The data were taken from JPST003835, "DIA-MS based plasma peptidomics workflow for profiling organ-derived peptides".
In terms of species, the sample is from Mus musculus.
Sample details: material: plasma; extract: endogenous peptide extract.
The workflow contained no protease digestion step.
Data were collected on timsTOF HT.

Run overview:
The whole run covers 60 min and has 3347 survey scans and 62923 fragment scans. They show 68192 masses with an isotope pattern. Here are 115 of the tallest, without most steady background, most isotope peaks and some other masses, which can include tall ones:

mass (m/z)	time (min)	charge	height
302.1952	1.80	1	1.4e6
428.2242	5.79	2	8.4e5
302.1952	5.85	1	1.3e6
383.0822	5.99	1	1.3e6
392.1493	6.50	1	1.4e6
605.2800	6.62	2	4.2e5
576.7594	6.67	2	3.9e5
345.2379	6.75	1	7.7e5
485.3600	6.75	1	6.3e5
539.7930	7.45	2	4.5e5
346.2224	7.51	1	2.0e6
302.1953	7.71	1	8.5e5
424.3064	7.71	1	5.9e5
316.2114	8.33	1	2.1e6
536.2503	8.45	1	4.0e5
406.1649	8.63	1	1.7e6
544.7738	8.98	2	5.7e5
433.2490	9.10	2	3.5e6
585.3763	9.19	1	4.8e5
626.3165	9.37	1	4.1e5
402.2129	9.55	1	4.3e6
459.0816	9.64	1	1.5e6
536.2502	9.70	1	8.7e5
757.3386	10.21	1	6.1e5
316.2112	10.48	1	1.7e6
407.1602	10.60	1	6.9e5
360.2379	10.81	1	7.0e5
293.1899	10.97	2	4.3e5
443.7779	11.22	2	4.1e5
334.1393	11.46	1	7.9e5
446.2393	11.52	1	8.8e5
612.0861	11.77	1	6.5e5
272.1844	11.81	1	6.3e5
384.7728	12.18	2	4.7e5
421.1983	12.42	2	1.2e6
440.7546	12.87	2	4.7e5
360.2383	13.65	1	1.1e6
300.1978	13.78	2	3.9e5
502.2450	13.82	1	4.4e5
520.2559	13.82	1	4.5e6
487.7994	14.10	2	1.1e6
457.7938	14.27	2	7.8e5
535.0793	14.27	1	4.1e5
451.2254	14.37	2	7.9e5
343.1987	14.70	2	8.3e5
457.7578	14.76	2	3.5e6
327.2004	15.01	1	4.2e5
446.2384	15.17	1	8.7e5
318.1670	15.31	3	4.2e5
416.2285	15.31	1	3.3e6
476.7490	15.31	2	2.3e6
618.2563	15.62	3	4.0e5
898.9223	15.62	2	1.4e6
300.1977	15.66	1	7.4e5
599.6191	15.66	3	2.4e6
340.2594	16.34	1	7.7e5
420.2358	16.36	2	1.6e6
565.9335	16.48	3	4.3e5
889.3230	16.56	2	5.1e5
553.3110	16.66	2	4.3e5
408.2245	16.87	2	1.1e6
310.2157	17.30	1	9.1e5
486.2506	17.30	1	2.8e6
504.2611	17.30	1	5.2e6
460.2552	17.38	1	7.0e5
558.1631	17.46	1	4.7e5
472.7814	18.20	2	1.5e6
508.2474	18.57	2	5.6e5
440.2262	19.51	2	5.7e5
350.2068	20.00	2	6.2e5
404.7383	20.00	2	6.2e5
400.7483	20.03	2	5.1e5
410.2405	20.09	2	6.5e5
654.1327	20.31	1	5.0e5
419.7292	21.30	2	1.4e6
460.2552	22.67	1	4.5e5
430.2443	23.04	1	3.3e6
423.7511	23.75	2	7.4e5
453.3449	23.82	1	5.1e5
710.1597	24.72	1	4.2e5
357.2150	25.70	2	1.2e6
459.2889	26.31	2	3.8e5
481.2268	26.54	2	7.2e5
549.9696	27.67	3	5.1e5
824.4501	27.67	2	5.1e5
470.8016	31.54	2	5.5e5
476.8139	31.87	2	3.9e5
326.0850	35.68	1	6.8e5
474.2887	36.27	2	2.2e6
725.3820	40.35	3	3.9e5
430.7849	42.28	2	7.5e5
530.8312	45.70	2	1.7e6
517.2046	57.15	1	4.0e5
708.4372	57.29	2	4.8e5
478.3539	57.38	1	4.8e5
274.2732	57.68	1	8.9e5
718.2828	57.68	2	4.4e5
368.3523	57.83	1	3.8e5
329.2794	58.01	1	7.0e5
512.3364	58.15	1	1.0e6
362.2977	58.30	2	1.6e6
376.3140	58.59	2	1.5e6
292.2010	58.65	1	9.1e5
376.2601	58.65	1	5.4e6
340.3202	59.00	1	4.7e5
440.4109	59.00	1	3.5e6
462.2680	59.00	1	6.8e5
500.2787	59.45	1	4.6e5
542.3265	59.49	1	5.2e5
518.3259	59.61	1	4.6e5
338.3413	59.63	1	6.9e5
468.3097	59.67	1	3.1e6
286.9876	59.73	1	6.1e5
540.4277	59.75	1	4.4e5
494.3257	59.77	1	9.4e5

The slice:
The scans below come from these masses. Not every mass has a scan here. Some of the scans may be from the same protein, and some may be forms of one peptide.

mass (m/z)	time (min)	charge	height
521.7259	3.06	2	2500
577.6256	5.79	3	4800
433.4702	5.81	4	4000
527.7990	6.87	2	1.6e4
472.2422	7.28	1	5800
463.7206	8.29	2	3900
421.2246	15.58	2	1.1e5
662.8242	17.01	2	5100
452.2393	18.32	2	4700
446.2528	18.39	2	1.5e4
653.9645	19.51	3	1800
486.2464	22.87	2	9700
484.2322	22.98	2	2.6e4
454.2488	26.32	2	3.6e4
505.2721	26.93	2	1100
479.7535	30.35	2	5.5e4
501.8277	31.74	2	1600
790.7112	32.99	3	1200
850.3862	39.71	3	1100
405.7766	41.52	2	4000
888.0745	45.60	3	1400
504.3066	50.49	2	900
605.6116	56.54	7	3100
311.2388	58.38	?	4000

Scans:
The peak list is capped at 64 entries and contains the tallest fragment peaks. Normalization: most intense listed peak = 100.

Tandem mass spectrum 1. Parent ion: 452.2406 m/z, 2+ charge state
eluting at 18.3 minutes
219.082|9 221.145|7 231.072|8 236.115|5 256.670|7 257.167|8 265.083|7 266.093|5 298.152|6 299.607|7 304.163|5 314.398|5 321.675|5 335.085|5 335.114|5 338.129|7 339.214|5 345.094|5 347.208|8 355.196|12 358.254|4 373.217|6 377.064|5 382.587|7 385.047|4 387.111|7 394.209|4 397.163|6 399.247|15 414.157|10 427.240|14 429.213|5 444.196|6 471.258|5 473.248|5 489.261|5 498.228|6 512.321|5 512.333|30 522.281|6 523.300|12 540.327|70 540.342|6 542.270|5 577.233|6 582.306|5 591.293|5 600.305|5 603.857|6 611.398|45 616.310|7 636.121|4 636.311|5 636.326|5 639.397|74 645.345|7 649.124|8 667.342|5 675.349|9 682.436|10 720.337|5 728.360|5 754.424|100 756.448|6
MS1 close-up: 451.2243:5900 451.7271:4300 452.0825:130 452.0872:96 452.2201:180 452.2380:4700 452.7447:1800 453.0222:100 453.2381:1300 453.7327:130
Candidates, best first:
- AGARAIVDM, probability 0.99
Marked peaks:
* 265.08 = y2
* 427.24 = b5
* 540.33 = b6
* 639.40 = b7
* 754.42 = b8
* 523.30 = b6-NH3
* 399.25 = a5
* 512.33 = a6
* 611.40 = a7

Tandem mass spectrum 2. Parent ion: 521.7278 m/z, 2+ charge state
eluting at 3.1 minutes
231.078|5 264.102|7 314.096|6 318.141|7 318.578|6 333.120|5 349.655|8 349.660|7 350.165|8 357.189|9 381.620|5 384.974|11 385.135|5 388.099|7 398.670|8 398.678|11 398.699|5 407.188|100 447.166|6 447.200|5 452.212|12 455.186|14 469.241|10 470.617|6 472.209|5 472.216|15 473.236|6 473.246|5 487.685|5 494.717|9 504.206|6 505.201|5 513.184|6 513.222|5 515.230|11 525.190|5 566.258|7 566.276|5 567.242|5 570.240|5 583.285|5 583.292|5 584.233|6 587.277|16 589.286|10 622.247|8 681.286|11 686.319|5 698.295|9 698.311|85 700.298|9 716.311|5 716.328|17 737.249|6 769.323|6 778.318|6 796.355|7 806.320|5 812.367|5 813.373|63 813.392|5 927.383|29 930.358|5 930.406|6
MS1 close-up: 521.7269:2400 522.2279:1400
Candidates, best first:
- NDPENKNDP, probability 0.99
Marked peaks:
* 473.24 = y4
* 587.28 = y5
* 716.33 = y6
* 813.37 = y7
* 407.19 = y7²⁺
* 698.31 = b6
* 349.66 = b6²⁺
* 812.37 = b7
* 927.38 = b8
* 796.36 = y7-NH3
* 398.68 = y7-NH3²⁺
* 681.29 = b6-NH3
* 455.19 = b8-H2O²⁺
* 513.22 = precursor-NH3²⁺
* 357.19 = int. NKN
* 469.24 = int. PENK
* 472.22 = int. NKND
* 583.29 = int. PENKN

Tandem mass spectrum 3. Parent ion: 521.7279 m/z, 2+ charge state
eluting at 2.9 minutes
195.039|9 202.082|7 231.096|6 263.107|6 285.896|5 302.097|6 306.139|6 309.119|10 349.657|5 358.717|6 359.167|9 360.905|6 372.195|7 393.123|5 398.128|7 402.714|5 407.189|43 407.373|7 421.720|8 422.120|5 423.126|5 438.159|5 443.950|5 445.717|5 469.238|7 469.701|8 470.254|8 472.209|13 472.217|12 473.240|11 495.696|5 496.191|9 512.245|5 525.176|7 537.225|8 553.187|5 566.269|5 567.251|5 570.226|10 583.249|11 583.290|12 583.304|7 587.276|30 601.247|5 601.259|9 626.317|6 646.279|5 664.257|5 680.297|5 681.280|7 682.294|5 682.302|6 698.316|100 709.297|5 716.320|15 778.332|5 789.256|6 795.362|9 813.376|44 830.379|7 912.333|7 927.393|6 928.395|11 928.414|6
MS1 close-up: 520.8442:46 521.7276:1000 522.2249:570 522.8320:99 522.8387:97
The same precursor as scan 2 and at about the same time. The peaks in common include that scan's b6, b6²⁺, b8, y4, y5, y6, y7 and y7²⁺.
Candidates, best first:
- NDPENKNDP, probability 0.99
Marked peaks:
* 231.10 = y2
* 473.24 = y4
* 587.28 = y5
* 716.32 = y6
* 813.38 = y7
* 407.19 = y7²⁺
* 928.40 = y8
* 570.23 = b5
* 698.32 = b6
* 349.66 = b6²⁺
* 927.39 = b8
* 795.36 = y7-H2O
* 309.12 = b3-H2O
* 438.16 = b4-H2O
* 553.19 = b5-NH3
* 680.30 = b6-H2O
* 681.28 = b6-NH3
* 202.08 = a2
* 469.24 = int. PENK
* 472.22 = int. NKND

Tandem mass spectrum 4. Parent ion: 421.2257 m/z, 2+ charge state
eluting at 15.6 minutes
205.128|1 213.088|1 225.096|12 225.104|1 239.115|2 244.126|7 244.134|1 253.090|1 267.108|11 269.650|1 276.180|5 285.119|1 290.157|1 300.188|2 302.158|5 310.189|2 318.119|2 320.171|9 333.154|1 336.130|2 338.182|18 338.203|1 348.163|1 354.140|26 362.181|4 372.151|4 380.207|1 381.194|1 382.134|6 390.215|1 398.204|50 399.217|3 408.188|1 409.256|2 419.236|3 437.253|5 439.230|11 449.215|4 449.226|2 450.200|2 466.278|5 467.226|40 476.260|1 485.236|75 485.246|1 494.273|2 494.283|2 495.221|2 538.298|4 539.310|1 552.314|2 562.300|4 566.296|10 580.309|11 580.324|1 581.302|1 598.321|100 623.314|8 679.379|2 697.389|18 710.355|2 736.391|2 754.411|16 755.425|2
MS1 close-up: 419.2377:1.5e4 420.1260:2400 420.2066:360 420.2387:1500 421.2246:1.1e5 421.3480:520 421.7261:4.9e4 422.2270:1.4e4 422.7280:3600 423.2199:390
Candidates, best first:
- SGVISHEL, probability 0.99
Marked peaks:
* 398.20 = y3
* 485.24 = y4
* 598.32 = y5
* 697.39 = y6
* 754.41 = y7
* 244.13 = b3
* 581.30 = b6
* 710.36 = b7
* 467.23 = y4-H2O
* 580.31 = y5-H2O
* 679.38 = y6-H2O
* 225.10 = int. SH
* 239.12 = int. HE-CO
* 267.11 = int. HE
* 320.17 = int. ISH-H2O
* 336.13 = int. SHE-H2O
* 338.18 = int. ISH
* 354.14 = int. SHE
* 437.25 = int. VISH

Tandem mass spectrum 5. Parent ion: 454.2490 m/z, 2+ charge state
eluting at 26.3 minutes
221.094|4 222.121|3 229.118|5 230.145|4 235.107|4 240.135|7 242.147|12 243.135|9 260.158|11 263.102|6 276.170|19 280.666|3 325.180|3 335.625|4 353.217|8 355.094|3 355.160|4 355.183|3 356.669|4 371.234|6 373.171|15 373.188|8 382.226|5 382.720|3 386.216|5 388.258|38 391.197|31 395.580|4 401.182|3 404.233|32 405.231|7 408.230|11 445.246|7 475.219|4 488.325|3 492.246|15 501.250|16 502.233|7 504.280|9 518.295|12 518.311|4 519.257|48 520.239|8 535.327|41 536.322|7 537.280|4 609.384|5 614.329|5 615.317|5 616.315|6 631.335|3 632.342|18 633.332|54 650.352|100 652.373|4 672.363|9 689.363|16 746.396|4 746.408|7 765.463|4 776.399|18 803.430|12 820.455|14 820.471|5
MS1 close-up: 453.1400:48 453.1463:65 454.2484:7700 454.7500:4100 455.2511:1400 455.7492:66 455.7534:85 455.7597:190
Candidates, best first:
- SGIDFKQL, probability 0.99
Marked peaks:
* 260.16 = y2
* 388.26 = y3
* 535.33 = y4
* 650.35 = y5
* 382.23 = y6²⁺
* 820.46 = y7
* 373.17 = b4
* 520.24 = b5
* 776.40 = b7
* 243.14 = y2-NH3
* 371.23 = y3-NH3
* 518.30 = y4-NH3
* 632.34 = y5-H2O
* 633.33 = y5-NH3
* 746.41 = y6-NH3
* 803.43 = y7-NH3
* 240.14 = b3-H2O
* 355.16 = b4-H2O
* 502.23 = b5-H2O
* 492.25 = a5
* 445.25 = precursor-H2O²⁺
* 229.12 = int. ID
* 235.11 = int. DF-CO
* 263.10 = int. DF
* 276.17 = int. FK
* 391.20 = int. DFK
* 404.23 = int. FKQ
* 504.28 = int. IDFK
* 519.26 = int. DFKQ

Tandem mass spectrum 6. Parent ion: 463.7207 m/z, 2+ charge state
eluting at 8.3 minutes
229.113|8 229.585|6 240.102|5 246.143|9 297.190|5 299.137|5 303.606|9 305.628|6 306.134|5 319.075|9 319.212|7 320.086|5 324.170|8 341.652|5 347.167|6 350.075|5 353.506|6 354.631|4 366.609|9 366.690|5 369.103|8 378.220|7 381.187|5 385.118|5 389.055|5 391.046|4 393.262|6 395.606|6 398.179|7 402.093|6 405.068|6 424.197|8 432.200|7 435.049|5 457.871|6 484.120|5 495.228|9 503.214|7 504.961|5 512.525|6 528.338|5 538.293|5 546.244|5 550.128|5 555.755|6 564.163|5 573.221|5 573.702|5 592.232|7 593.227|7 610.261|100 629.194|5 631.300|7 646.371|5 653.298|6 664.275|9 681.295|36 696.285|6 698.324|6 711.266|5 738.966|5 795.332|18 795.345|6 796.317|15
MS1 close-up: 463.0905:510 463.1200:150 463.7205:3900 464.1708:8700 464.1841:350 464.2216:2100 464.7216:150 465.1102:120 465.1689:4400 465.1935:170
Candidates, best first:
- HSVGNDANI, probability 0.98
Marked peaks:
* 246.14 = y2
* 546.24 = y5
* 324.17 = b3
* 381.19 = b4
* 495.23 = b5
* 610.26 = b6
* 305.63 = b6²⁺
* 681.30 = b7
* 795.33 = b8
* 398.18 = b8²⁺
* 593.23 = b6-NH3
* 664.28 = b7-NH3
* 653.30 = a7

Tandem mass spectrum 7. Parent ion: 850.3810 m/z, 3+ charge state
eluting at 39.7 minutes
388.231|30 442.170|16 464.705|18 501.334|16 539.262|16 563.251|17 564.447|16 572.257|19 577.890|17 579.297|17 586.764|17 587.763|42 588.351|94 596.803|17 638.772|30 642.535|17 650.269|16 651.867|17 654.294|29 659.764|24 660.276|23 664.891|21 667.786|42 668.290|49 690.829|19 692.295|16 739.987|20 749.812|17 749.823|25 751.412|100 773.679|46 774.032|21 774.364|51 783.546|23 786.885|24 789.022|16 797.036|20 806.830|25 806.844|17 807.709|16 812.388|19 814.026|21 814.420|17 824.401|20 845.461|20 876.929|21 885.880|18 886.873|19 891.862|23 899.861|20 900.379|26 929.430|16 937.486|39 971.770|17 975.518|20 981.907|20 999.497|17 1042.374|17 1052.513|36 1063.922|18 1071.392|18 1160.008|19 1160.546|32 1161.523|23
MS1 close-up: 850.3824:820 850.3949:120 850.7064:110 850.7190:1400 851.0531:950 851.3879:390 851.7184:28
Candidates, best first:
- NDPENKNDPFYYDWYSLRVGG, probability 0.90
Marked peaks:
* 388.23 = y4
* 588.35 = y6
* 751.41 = y7
* 937.49 = y8
* 1052.51 = y9
* 1160.55 = y19²⁺
* 774.03 = y19³⁺
* 667.79 = b11²⁺
* 806.83 = b13²⁺
* 899.86 = b14²⁺
* 668.29 = b11²⁺ iso1
* 774.36 = y19³⁺ iso1

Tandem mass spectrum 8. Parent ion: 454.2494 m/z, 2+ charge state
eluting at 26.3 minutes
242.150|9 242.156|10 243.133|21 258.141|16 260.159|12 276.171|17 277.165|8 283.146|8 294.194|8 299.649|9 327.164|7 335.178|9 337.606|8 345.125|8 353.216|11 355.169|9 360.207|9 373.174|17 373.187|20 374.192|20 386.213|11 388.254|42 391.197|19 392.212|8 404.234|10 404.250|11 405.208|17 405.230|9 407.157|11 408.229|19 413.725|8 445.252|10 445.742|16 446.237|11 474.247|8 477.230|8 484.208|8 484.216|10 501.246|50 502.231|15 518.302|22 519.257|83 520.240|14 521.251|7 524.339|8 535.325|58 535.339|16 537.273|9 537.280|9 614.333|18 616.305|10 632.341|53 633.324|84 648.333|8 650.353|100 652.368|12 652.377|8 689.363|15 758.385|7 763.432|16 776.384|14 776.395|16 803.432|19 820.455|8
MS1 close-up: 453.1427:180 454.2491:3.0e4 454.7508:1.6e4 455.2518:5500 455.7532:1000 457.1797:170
Same precursor as scan 5 and at about the same time. The peaks in common include scan 5's b4, b5, b7, y2, y3, y4, y5 and y7.
Candidates, best first:
- SGIDFKQL, probability 0.99
Marked peaks:
* 260.16 = y2
* 388.25 = y3
* 535.33 = y4
* 650.35 = y5
* 763.43 = y6
* 820.46 = y7
* 258.14 = b3
* 373.17 = b4
* 520.24 = b5
* 648.33 = b6
* 776.40 = b7
* 242.15 = y2-H2O
* 243.13 = y2-NH3
* 518.30 = y4-NH3
* 632.34 = y5-H2O
* 633.32 = y5-NH3
* 803.43 = y7-NH3
* 502.23 = b5-H2O
* 758.39 = b7-H2O
* 445.74 = precursor-NH3²⁺
* 276.17 = int. FK
* 391.20 = int. DFK
* 519.26 = int. DFKQ

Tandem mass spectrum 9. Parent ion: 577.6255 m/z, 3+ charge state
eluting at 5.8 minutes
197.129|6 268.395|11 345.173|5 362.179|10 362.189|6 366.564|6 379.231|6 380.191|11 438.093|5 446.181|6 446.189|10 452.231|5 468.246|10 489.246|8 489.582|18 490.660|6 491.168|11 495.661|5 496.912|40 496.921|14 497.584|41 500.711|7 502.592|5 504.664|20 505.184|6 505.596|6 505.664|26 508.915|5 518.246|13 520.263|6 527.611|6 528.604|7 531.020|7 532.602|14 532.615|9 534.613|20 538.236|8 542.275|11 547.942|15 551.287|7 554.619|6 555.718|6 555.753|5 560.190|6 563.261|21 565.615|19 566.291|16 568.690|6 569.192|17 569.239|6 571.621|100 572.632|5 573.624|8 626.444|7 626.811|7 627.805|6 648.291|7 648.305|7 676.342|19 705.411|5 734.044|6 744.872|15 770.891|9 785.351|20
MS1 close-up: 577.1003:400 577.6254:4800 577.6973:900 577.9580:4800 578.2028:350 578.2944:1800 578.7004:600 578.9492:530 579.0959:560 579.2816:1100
Candidates, best first:
- ELHVKPGGQHREDGTA, probability 0.90
Marked peaks:
* 648.29 = y6
* 785.35 = y7
* 626.81 = y12²⁺
* 676.34 = y13²⁺
* 744.87 = y14²⁺
* 534.61 = y15³⁺
* 380.19 = b3
* 770.89 = b14²⁺
* 362.18 = b3-H2O
* 571.62 = precursor-H2O³⁺
* 538.24 = int. HRED

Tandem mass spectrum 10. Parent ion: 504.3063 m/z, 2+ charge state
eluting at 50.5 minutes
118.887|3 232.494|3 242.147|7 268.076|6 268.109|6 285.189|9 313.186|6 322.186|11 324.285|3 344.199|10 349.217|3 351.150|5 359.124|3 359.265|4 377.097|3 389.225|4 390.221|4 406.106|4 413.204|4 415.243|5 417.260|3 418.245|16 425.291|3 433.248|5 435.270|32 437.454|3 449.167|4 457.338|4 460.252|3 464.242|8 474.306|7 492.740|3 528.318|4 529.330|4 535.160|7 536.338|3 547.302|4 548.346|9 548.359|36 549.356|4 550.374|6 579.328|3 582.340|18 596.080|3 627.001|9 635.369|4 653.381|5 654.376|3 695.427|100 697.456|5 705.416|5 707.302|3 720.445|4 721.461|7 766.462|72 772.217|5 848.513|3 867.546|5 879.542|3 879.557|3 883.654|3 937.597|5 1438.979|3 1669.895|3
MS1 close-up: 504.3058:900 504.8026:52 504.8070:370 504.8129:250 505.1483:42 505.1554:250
Candidates, best first:
- AGLAFLFRI, probability 0.99
Marked peaks:
* 435.27 = y3
* 548.36 = y4
* 695.43 = y5
* 766.46 = y6
* 879.54 = y7
* 242.15 = b3
* 313.19 = b4
* 460.25 = b5
* 417.26 = y3-H2O
* 418.25 = y3-NH3
* 285.19 = a4

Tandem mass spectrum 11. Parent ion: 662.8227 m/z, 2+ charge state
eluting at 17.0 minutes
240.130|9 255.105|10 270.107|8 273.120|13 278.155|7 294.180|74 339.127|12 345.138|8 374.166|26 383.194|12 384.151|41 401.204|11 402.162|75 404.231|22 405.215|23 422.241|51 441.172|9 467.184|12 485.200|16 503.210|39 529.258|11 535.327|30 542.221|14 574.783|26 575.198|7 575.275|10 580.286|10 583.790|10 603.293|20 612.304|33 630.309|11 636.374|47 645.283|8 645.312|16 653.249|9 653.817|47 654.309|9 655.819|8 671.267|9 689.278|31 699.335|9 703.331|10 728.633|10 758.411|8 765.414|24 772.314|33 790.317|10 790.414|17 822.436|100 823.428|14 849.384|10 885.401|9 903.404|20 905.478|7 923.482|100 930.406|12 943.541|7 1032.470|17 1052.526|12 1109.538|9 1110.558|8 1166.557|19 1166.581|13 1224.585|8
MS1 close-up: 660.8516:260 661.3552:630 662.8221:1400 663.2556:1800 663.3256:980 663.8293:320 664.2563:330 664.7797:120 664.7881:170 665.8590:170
Candidates, best first:
- TGGGETGETLQKF, probability 0.99
Marked peaks:
* 294.18 = y2
* 422.24 = y3
* 535.33 = y4
* 636.37 = y5
* 765.41 = y6
* 822.44 = y7
* 923.48 = y8
* 1052.53 = y9
* 1109.54 = y10
* 1166.56 = y11
* 583.79 = y11²⁺
* 612.30 = y12²⁺
* 273.12 = b4
* 402.16 = b5
* 503.21 = b6
* 689.28 = b8
* 790.32 = b9
* 903.40 = b10
* 580.29 = b12²⁺
* 404.23 = y3-H2O
* 405.22 = y3-NH3
* 905.48 = y8-H2O
* 574.78 = y11-H2O²⁺
* 575.28 = y11-NH3²⁺
* 603.29 = y12-H2O²⁺
* 255.11 = b4-H2O
* 384.15 = b5-H2O
* 485.20 = b6-H2O
* 542.22 = b7-H2O
* 671.27 = b8-H2O
* 772.31 = b9-H2O
* 885.40 = b10-H2O
* 374.17 = a5
* 653.82 = precursor-H2O²⁺
* 654.31 = precursor-NH3²⁺
* 345.14 = int. GGET
* 401.20 = int. GETL

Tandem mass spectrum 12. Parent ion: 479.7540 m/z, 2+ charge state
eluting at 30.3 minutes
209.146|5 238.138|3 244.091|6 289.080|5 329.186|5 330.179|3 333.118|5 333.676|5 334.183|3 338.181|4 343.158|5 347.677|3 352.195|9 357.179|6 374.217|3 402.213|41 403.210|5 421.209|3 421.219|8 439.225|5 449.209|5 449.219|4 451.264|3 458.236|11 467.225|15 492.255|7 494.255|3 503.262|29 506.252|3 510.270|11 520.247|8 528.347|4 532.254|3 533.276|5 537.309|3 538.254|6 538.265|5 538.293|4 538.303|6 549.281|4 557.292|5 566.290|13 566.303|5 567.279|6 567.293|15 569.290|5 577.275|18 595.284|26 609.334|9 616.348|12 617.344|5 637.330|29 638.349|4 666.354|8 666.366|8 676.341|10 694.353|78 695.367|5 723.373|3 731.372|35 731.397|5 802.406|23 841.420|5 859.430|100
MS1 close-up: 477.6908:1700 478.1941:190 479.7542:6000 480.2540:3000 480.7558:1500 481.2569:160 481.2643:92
Candidates, best first:
- VGADLTHVF, probability 0.99
Marked peaks:
* 402.21 = y3
* 503.26 = y4
* 616.35 = y5
* 731.37 = y6
* 802.41 = y7
* 859.43 = y8
* 343.16 = b4
* 557.29 = b6
* 694.35 = b7
* 347.68 = b7²⁺
* 357.18 = y6-H2O²⁺
* 841.42 = y8-H2O
* 421.21 = y8-H2O²⁺
* 676.34 = b7-H2O
* 666.35 = a7
* 244.09 = int. GAD
* 338.18 = int. THV
* 352.20 = int. LTH
* 451.26 = int. LTHV
* 467.23 = int. DLTH

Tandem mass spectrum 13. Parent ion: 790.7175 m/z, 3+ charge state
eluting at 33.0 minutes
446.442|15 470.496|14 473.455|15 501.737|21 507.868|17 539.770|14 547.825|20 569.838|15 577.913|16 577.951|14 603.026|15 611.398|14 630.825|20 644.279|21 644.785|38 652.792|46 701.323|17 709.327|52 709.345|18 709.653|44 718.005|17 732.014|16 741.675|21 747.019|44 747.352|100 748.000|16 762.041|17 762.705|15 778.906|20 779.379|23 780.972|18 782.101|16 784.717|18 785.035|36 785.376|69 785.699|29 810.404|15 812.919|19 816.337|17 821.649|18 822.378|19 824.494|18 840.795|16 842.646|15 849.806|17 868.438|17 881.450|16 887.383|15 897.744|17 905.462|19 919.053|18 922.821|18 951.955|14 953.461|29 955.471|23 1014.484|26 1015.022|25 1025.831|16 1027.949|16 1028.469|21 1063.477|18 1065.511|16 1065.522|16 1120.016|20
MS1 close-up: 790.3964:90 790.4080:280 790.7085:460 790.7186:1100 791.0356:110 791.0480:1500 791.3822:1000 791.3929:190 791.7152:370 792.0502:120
Candidates, best first:
- SPGTSDTKDLMGNIEQNEHAII, probability 0.90
Marked peaks:
* 953.46 = y8
* 1014.48 = y18²⁺
* 501.74 = b10²⁺
* 652.79 = b13²⁺
* 709.33 = b14²⁺
* 1027.95 = b19²⁺
* 1063.48 = b20²⁺
* 1120.02 = b21²⁺
* 644.28 = b13-NH3²⁺
* 784.72 = precursor-H2O³⁺
* 785.04 = precursor-NH3³⁺
* 785.38 = precursor-NH3³⁺ iso1

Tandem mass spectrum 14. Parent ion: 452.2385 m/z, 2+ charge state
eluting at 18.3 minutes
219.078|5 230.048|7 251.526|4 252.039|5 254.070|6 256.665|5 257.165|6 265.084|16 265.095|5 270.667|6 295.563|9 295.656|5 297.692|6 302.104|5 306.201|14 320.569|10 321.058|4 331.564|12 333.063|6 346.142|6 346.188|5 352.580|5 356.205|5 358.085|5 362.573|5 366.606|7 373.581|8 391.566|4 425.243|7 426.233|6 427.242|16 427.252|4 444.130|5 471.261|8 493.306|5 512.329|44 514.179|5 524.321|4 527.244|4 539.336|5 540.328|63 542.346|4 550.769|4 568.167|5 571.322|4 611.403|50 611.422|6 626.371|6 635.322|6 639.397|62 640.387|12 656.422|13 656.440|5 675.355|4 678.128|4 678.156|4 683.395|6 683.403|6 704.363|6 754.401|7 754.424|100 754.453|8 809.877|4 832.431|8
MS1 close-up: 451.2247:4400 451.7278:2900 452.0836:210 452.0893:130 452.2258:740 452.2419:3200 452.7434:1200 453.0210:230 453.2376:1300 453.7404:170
Same precursor as scan 1 and at about the same time. Shared peaks include scan 1's b5, b6, b7, b8 and y2.
Candidates, best first:
- AGARAIVDM, probability 0.99
Marked peaks:
* 265.08 = y2
* 832.43 = y8
* 356.21 = b4
* 427.24 = b5
* 540.33 = b6
* 270.67 = b6²⁺
* 639.40 = b7
* 754.42 = b8
* 346.14 = y3-H2O
* 512.33 = a6
* 611.40 = a7

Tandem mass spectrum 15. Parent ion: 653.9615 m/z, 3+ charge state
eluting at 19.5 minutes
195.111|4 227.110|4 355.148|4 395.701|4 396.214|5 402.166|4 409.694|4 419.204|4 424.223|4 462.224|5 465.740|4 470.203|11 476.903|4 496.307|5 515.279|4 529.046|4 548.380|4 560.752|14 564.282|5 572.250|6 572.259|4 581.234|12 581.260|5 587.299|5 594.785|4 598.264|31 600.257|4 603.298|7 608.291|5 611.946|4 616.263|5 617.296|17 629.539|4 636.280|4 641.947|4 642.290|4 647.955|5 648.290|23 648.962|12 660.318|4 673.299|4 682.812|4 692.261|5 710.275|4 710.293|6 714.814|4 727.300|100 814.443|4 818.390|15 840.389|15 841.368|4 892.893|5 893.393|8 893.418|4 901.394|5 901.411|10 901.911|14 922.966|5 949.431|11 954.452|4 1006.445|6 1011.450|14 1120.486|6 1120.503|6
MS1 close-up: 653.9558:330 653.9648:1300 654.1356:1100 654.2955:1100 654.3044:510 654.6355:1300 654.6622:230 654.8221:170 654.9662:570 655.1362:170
Candidates, best first:
- GTSDTKDLMGNIEQNEHA, probability 0.99
Marked peaks:
* 227.11 = y2
* 470.20 = y4
* 598.26 = y5
* 727.30 = y6
* 840.39 = y7
* 1011.45 = y9
* 901.41 = y16²⁺
* 818.39 = b8
* 409.69 = b8²⁺
* 949.43 = b9
* 1006.45 = b10
* 1120.49 = b11
* 560.75 = b11²⁺
* 617.30 = b12²⁺
* 581.23 = y5-NH3
* 710.28 = y6-NH3
* 355.15 = y6-H2O²⁺
* 892.89 = y16-NH3²⁺
* 572.26 = b6-H2O
* 608.29 = b12-H2O²⁺
* 673.30 = b13-NH3²⁺
* 647.96 = precursor-H2O³⁺
* 648.29 = precursor-NH3³⁺
* 893.39 = y16-NH3²⁺ iso1
* 901.91 = y16²⁺ iso1

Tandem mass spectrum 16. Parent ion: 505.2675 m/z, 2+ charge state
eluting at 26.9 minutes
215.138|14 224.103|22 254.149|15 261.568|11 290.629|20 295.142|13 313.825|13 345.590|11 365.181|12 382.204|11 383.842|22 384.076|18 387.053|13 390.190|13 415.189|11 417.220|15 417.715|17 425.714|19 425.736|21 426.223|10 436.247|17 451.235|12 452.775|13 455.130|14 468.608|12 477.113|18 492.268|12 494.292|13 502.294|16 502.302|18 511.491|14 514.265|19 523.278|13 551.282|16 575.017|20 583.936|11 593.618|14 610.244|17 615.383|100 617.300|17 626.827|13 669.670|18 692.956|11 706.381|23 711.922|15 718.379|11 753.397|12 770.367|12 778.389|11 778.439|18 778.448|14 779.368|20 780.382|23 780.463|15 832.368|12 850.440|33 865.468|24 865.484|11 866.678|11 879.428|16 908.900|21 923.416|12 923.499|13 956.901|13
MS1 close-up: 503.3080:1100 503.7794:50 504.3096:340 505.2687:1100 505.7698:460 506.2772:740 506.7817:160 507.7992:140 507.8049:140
Candidates, best first:
- SGSYLRDVL, probability 0.95
Marked peaks:
* 502.30 = y4
* 615.38 = y5
* 778.45 = y6
* 865.48 = y7
* 779.37 = b7
* 390.19 = b7²⁺

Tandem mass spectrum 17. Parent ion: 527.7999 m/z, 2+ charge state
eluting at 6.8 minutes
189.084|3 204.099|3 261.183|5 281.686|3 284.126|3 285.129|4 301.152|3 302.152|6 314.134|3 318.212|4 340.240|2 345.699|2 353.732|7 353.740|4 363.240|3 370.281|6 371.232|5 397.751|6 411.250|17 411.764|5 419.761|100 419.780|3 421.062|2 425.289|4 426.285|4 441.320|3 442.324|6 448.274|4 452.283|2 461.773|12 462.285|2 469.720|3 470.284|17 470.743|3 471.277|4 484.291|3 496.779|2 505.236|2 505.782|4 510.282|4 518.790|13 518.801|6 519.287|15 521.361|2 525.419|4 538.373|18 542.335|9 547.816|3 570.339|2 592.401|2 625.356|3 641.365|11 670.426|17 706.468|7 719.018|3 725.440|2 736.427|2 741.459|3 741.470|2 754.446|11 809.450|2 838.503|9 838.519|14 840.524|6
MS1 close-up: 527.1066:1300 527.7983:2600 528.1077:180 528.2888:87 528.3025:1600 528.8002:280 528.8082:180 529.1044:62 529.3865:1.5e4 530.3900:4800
Candidates, best first:
- DTPAKKIPAN, probability 0.99
Marked peaks:
* 204.10 = y2
* 301.15 = y3
* 542.34 = y5
* 670.43 = y6
* 741.46 = y7
* 371.23 = y7²⁺
* 838.52 = y8
* 419.76 = y8²⁺
* 470.28 = y9²⁺
* 314.13 = b3
* 641.37 = b6
* 754.45 = b7
* 461.77 = b9²⁺
* 284.13 = y3-NH3
* 411.25 = y8-NH3²⁺
* 736.43 = b7-H2O
* 189.08 = a2
* 518.79 = precursor-H2O²⁺
* 519.29 = precursor-NH3²⁺
* 370.28 = int. KKI
* 425.29 = int. PAKK
* 441.32 = int. AKKI
* 538.37 = int. PAKKI

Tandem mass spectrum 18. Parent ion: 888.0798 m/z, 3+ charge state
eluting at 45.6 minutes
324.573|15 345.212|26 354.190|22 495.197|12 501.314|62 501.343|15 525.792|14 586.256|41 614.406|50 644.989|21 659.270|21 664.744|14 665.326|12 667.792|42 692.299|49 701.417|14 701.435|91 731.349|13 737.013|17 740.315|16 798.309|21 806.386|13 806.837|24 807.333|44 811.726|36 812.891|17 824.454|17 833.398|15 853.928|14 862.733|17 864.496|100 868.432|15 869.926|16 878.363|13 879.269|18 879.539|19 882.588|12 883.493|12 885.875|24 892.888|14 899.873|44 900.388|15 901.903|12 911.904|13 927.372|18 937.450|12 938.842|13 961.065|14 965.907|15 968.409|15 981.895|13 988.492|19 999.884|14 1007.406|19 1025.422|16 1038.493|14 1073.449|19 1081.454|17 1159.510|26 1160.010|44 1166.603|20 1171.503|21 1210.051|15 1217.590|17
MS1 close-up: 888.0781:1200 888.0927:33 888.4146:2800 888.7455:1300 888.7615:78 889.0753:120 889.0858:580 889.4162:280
Against scan 7, this peptide measures about 113.10 Da heavier. The peaks in common include scan 7's b11²⁺, b13²⁺ and b14²⁺. Shifted by that mass, divided by the ion's charge: that scan's y6 to 701.44 (y7 here), y7 to 864.50 (y8 here), y19³⁺ to 811.73 (y20³⁺ here).
Candidates, best first:
- NDPENKNDPFYYDWYSLRVGGL, probability 0.90
Marked peaks:
* 345.21 = y4
* 501.31 = y5
* 614.41 = y6
* 701.44 = y7
* 864.50 = y8
* 525.79 = y9²⁺
* 868.43 = y14²⁺
* 811.73 = y20³⁺
* 927.37 = b8
* 1171.50 = b10
* 586.26 = b10²⁺
* 667.79 = b11²⁺
* 806.84 = b13²⁺
* 899.87 = b14²⁺
* 1081.45 = b17²⁺
* 1159.51 = b18²⁺
* 1038.49 = y17-NH3²⁺
* 1007.41 = b9-NH3
* 659.27 = b11-NH3²⁺
* 740.32 = b12-H2O²⁺
* 798.31 = b13-NH3²⁺
* 807.33 = b13²⁺ iso1
* 1160.01 = b18²⁺ iso1

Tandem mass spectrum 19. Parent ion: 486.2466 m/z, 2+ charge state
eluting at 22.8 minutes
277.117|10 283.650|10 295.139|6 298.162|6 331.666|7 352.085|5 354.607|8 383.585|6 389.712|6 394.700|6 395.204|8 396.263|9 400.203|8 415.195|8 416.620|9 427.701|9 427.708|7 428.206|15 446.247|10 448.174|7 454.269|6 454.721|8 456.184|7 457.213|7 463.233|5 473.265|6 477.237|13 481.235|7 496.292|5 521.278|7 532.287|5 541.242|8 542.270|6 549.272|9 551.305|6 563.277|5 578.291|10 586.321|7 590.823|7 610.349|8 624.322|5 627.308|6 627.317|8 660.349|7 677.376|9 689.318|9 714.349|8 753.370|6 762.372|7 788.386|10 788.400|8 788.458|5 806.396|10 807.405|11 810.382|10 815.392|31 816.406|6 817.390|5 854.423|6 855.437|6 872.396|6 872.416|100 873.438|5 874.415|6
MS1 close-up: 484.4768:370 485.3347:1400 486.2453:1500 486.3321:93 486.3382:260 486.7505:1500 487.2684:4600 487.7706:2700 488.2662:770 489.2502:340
Candidates, best first:
- VGTSKGFEF, probability 0.99
Marked peaks:
* 627.32 = y5
* 714.35 = y6
* 815.39 = y7
* 872.42 = y8
* 473.27 = b5
* 806.40 = b8
* 277.12 = y2-H2O
* 427.71 = y8-H2O²⁺
* 428.21 = y8-NH3²⁺
* 788.40 = b8-H2O
* 394.70 = b8-H2O²⁺
* 477.24 = precursor-H2O²⁺

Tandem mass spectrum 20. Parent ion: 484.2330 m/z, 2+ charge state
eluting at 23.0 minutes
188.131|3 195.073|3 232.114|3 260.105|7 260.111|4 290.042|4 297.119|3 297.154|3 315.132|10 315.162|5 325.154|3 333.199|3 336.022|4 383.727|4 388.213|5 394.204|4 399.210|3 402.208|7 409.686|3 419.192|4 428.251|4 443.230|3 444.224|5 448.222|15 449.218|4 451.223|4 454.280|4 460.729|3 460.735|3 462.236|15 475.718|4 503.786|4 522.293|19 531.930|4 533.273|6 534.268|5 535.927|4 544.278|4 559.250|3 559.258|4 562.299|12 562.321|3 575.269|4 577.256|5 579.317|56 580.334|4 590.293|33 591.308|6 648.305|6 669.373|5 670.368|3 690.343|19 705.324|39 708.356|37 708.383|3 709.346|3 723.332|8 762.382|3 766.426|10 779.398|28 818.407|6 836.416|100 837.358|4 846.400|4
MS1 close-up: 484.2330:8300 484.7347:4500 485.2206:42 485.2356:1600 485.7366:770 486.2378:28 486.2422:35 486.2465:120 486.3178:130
Candidates, best first:
- MGAEGKFDL, probability 0.99
Marked peaks:
* 394.20 = y3
* 522.29 = y4
* 579.32 = y5
* 708.36 = y6
* 779.40 = y7
* 836.42 = y8
* 260.11 = b3
* 690.34 = y6-H2O
* 762.38 = y7-NH3
* 818.41 = y8-H2O
* 409.69 = b8-H2O²⁺
* 232.11 = a3
* 475.72 = precursor-NH3²⁺
* 315.13 = int. GAEG
* 448.22 = int. GKFD
* 462.24 = int. EGKF

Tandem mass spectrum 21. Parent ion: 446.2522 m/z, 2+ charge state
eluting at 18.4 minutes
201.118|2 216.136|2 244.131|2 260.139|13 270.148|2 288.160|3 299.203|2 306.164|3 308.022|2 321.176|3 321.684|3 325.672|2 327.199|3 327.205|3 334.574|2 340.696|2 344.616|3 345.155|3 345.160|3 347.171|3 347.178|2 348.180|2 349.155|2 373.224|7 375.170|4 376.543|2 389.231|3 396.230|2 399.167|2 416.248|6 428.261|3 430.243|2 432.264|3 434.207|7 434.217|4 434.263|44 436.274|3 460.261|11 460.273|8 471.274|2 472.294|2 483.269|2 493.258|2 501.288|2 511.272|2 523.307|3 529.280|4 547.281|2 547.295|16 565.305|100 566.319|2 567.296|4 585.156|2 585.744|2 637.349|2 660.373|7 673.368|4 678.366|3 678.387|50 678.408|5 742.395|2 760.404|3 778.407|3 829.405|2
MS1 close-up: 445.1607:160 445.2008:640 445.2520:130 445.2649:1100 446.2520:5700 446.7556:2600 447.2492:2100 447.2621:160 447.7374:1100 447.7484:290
Candidates, best first:
- GGVIMKSSI, probability 0.99
Marked peaks:
* 306.16 = y3
* 434.26 = y4
* 565.31 = y5
* 678.39 = y6
* 389.23 = y7²⁺
* 327.21 = b4
* 673.37 = b7
* 760.40 = b8
* 288.16 = y3-H2O
* 416.25 = y4-H2O
* 547.30 = y5-H2O
* 660.37 = y6-H2O
* 742.40 = b8-H2O
* 216.14 = int. KS
* 347.18 = int. MKS
* 434.21 = int. MKSS
* 460.26 = int. IMKS
* 472.29 = int. VIMK

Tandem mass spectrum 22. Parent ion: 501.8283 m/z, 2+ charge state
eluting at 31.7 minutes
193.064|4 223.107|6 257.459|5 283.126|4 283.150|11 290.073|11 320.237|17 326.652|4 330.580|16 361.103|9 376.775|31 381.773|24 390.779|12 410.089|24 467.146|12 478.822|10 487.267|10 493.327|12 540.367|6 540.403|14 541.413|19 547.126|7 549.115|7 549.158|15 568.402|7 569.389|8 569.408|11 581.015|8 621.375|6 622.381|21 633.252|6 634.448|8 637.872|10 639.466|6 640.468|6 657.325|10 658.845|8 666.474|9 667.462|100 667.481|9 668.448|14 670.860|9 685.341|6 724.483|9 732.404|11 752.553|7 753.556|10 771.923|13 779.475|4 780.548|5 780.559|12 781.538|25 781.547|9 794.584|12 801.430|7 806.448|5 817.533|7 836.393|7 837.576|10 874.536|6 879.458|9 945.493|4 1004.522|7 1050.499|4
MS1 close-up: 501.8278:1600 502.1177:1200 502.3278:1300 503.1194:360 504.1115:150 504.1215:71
Candidates, best first:
- KGRLIVIGF, probability 0.95
Marked peaks:
* 223.11 = y2
* 817.53 = y7
* 874.54 = y8
* 568.40 = b5
* 667.46 = b6
* 780.55 = b7
* 390.78 = b7²⁺
* 837.58 = b8
* 381.77 = b7-H2O²⁺
* 540.40 = a5
* 639.47 = a6
* 752.55 = a7

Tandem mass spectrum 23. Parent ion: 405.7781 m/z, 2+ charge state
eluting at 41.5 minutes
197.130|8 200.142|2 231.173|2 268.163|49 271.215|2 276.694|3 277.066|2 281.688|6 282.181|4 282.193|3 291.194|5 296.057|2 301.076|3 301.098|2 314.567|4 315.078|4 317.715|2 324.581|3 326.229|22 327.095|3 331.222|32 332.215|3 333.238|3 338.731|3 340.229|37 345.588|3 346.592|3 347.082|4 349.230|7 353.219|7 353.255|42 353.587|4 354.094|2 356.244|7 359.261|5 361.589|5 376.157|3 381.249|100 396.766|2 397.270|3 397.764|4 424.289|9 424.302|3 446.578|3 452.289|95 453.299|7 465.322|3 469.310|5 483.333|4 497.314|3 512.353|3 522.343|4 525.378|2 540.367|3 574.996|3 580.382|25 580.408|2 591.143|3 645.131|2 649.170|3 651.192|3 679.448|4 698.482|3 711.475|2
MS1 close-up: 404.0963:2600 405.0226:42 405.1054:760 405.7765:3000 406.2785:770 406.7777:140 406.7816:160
Candidates, best first:
- VPALAKVL, probability 0.85
- PVLAAKVI, probability 0.15
Marked peaks for the leading candidate:
* 231.17 = y2
* 359.26 = y3
* 711.48 = y7
* 356.24 = y7²⁺
* 197.13 = b2
* 268.16 = b3
* 381.25 = b4
* 452.29 = b5
* 580.38 = b6
* 679.45 = b7
* 340.23 = b7²⁺
* 281.69 = b6-H2O²⁺
* 282.18 = b6-NH3²⁺
* 331.22 = b7-H2O²⁺
* 353.26 = a4
* 424.29 = a5
* 396.77 = precursor-H2O²⁺
* 397.27 = precursor-NH3²⁺
* 353.22 = int. PALA

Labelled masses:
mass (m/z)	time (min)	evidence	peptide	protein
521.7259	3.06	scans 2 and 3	NDPENKNDP	Fxyd3
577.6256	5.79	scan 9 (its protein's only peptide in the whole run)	ELHVKPGGQHREDGTA	Dsg3 (rests on one peptide)
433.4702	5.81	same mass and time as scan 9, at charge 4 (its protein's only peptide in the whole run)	ELHVKPGGQHREDGTA	Dsg3 (rests on one peptide)
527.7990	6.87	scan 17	DTPAKKIPAN	Postn
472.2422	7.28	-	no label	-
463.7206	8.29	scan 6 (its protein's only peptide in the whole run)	HSVGNDANI	Clec3b (rests on one peptide)
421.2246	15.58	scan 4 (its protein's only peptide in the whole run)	SGVISHEL	Plec (rests on one peptide)
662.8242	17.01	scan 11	TGGGETGETLQKF	Postn
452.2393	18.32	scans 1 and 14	AGARAIVDM	Ptgr3
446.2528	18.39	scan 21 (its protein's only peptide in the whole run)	GGVIMKSSI	Slco1b2 (rests on one peptide)
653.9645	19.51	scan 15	GTSDTKDLMGNIEQNEHA	Mrc1
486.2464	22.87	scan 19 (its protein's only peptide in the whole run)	VGTSKGFEF	Son (rests on one peptide)
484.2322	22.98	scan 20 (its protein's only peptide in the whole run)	MGAEGKFDL	Hectd1 (rests on one peptide)
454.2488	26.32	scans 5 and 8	SGIDFKQL	Ilk
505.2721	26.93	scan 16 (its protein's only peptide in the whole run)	SGSYLRDVL	Tfcp2l1 (rests on one peptide)
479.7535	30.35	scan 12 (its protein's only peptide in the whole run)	VGADLTHVF	Naxd (rests on one peptide)
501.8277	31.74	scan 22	KGRLIVIGF	Ptgr3
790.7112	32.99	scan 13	SPGTSDTKDLMGNIEQNEHAII	Mrc1
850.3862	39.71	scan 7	NDPENKNDPFYYDWYSLRVGG	Fxyd3
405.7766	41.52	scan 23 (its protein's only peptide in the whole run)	VPALAKVL	Eya3 (rests on one peptide)
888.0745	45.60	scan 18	NDPENKNDPFYYDWYSLRVGGL	Fxyd3
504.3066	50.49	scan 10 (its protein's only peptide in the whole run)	AGLAFLFRI	Slc22a27 (rests on one peptide)
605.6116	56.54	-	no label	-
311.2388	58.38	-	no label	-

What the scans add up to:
- Scans 1, 14 and 22: 2 peptides of Prostaglandin reductase-3 (Ptgr3, Q8BGC4). These scans cover residues 7-15 and 263-271 of its 377 residues.
- Scans 2, 3, 7 and 18: 3 peptides of FXYD domain-containing ion transport regulator 3 (Fxyd3, Q61835). These scans cover residues 21-42 of its 88 residues.
- Scans 11 and 17: 2 peptides of Periostin (Postn, Q62009). These scans cover residues 769-781 and 813-822 of its 838 residues.
- Scans 13 and 15: 2 peptides of Macrophage mannose receptor 1 (Mrc1, Q61830). These scans cover residues 1435-1456 of its 1456 residues.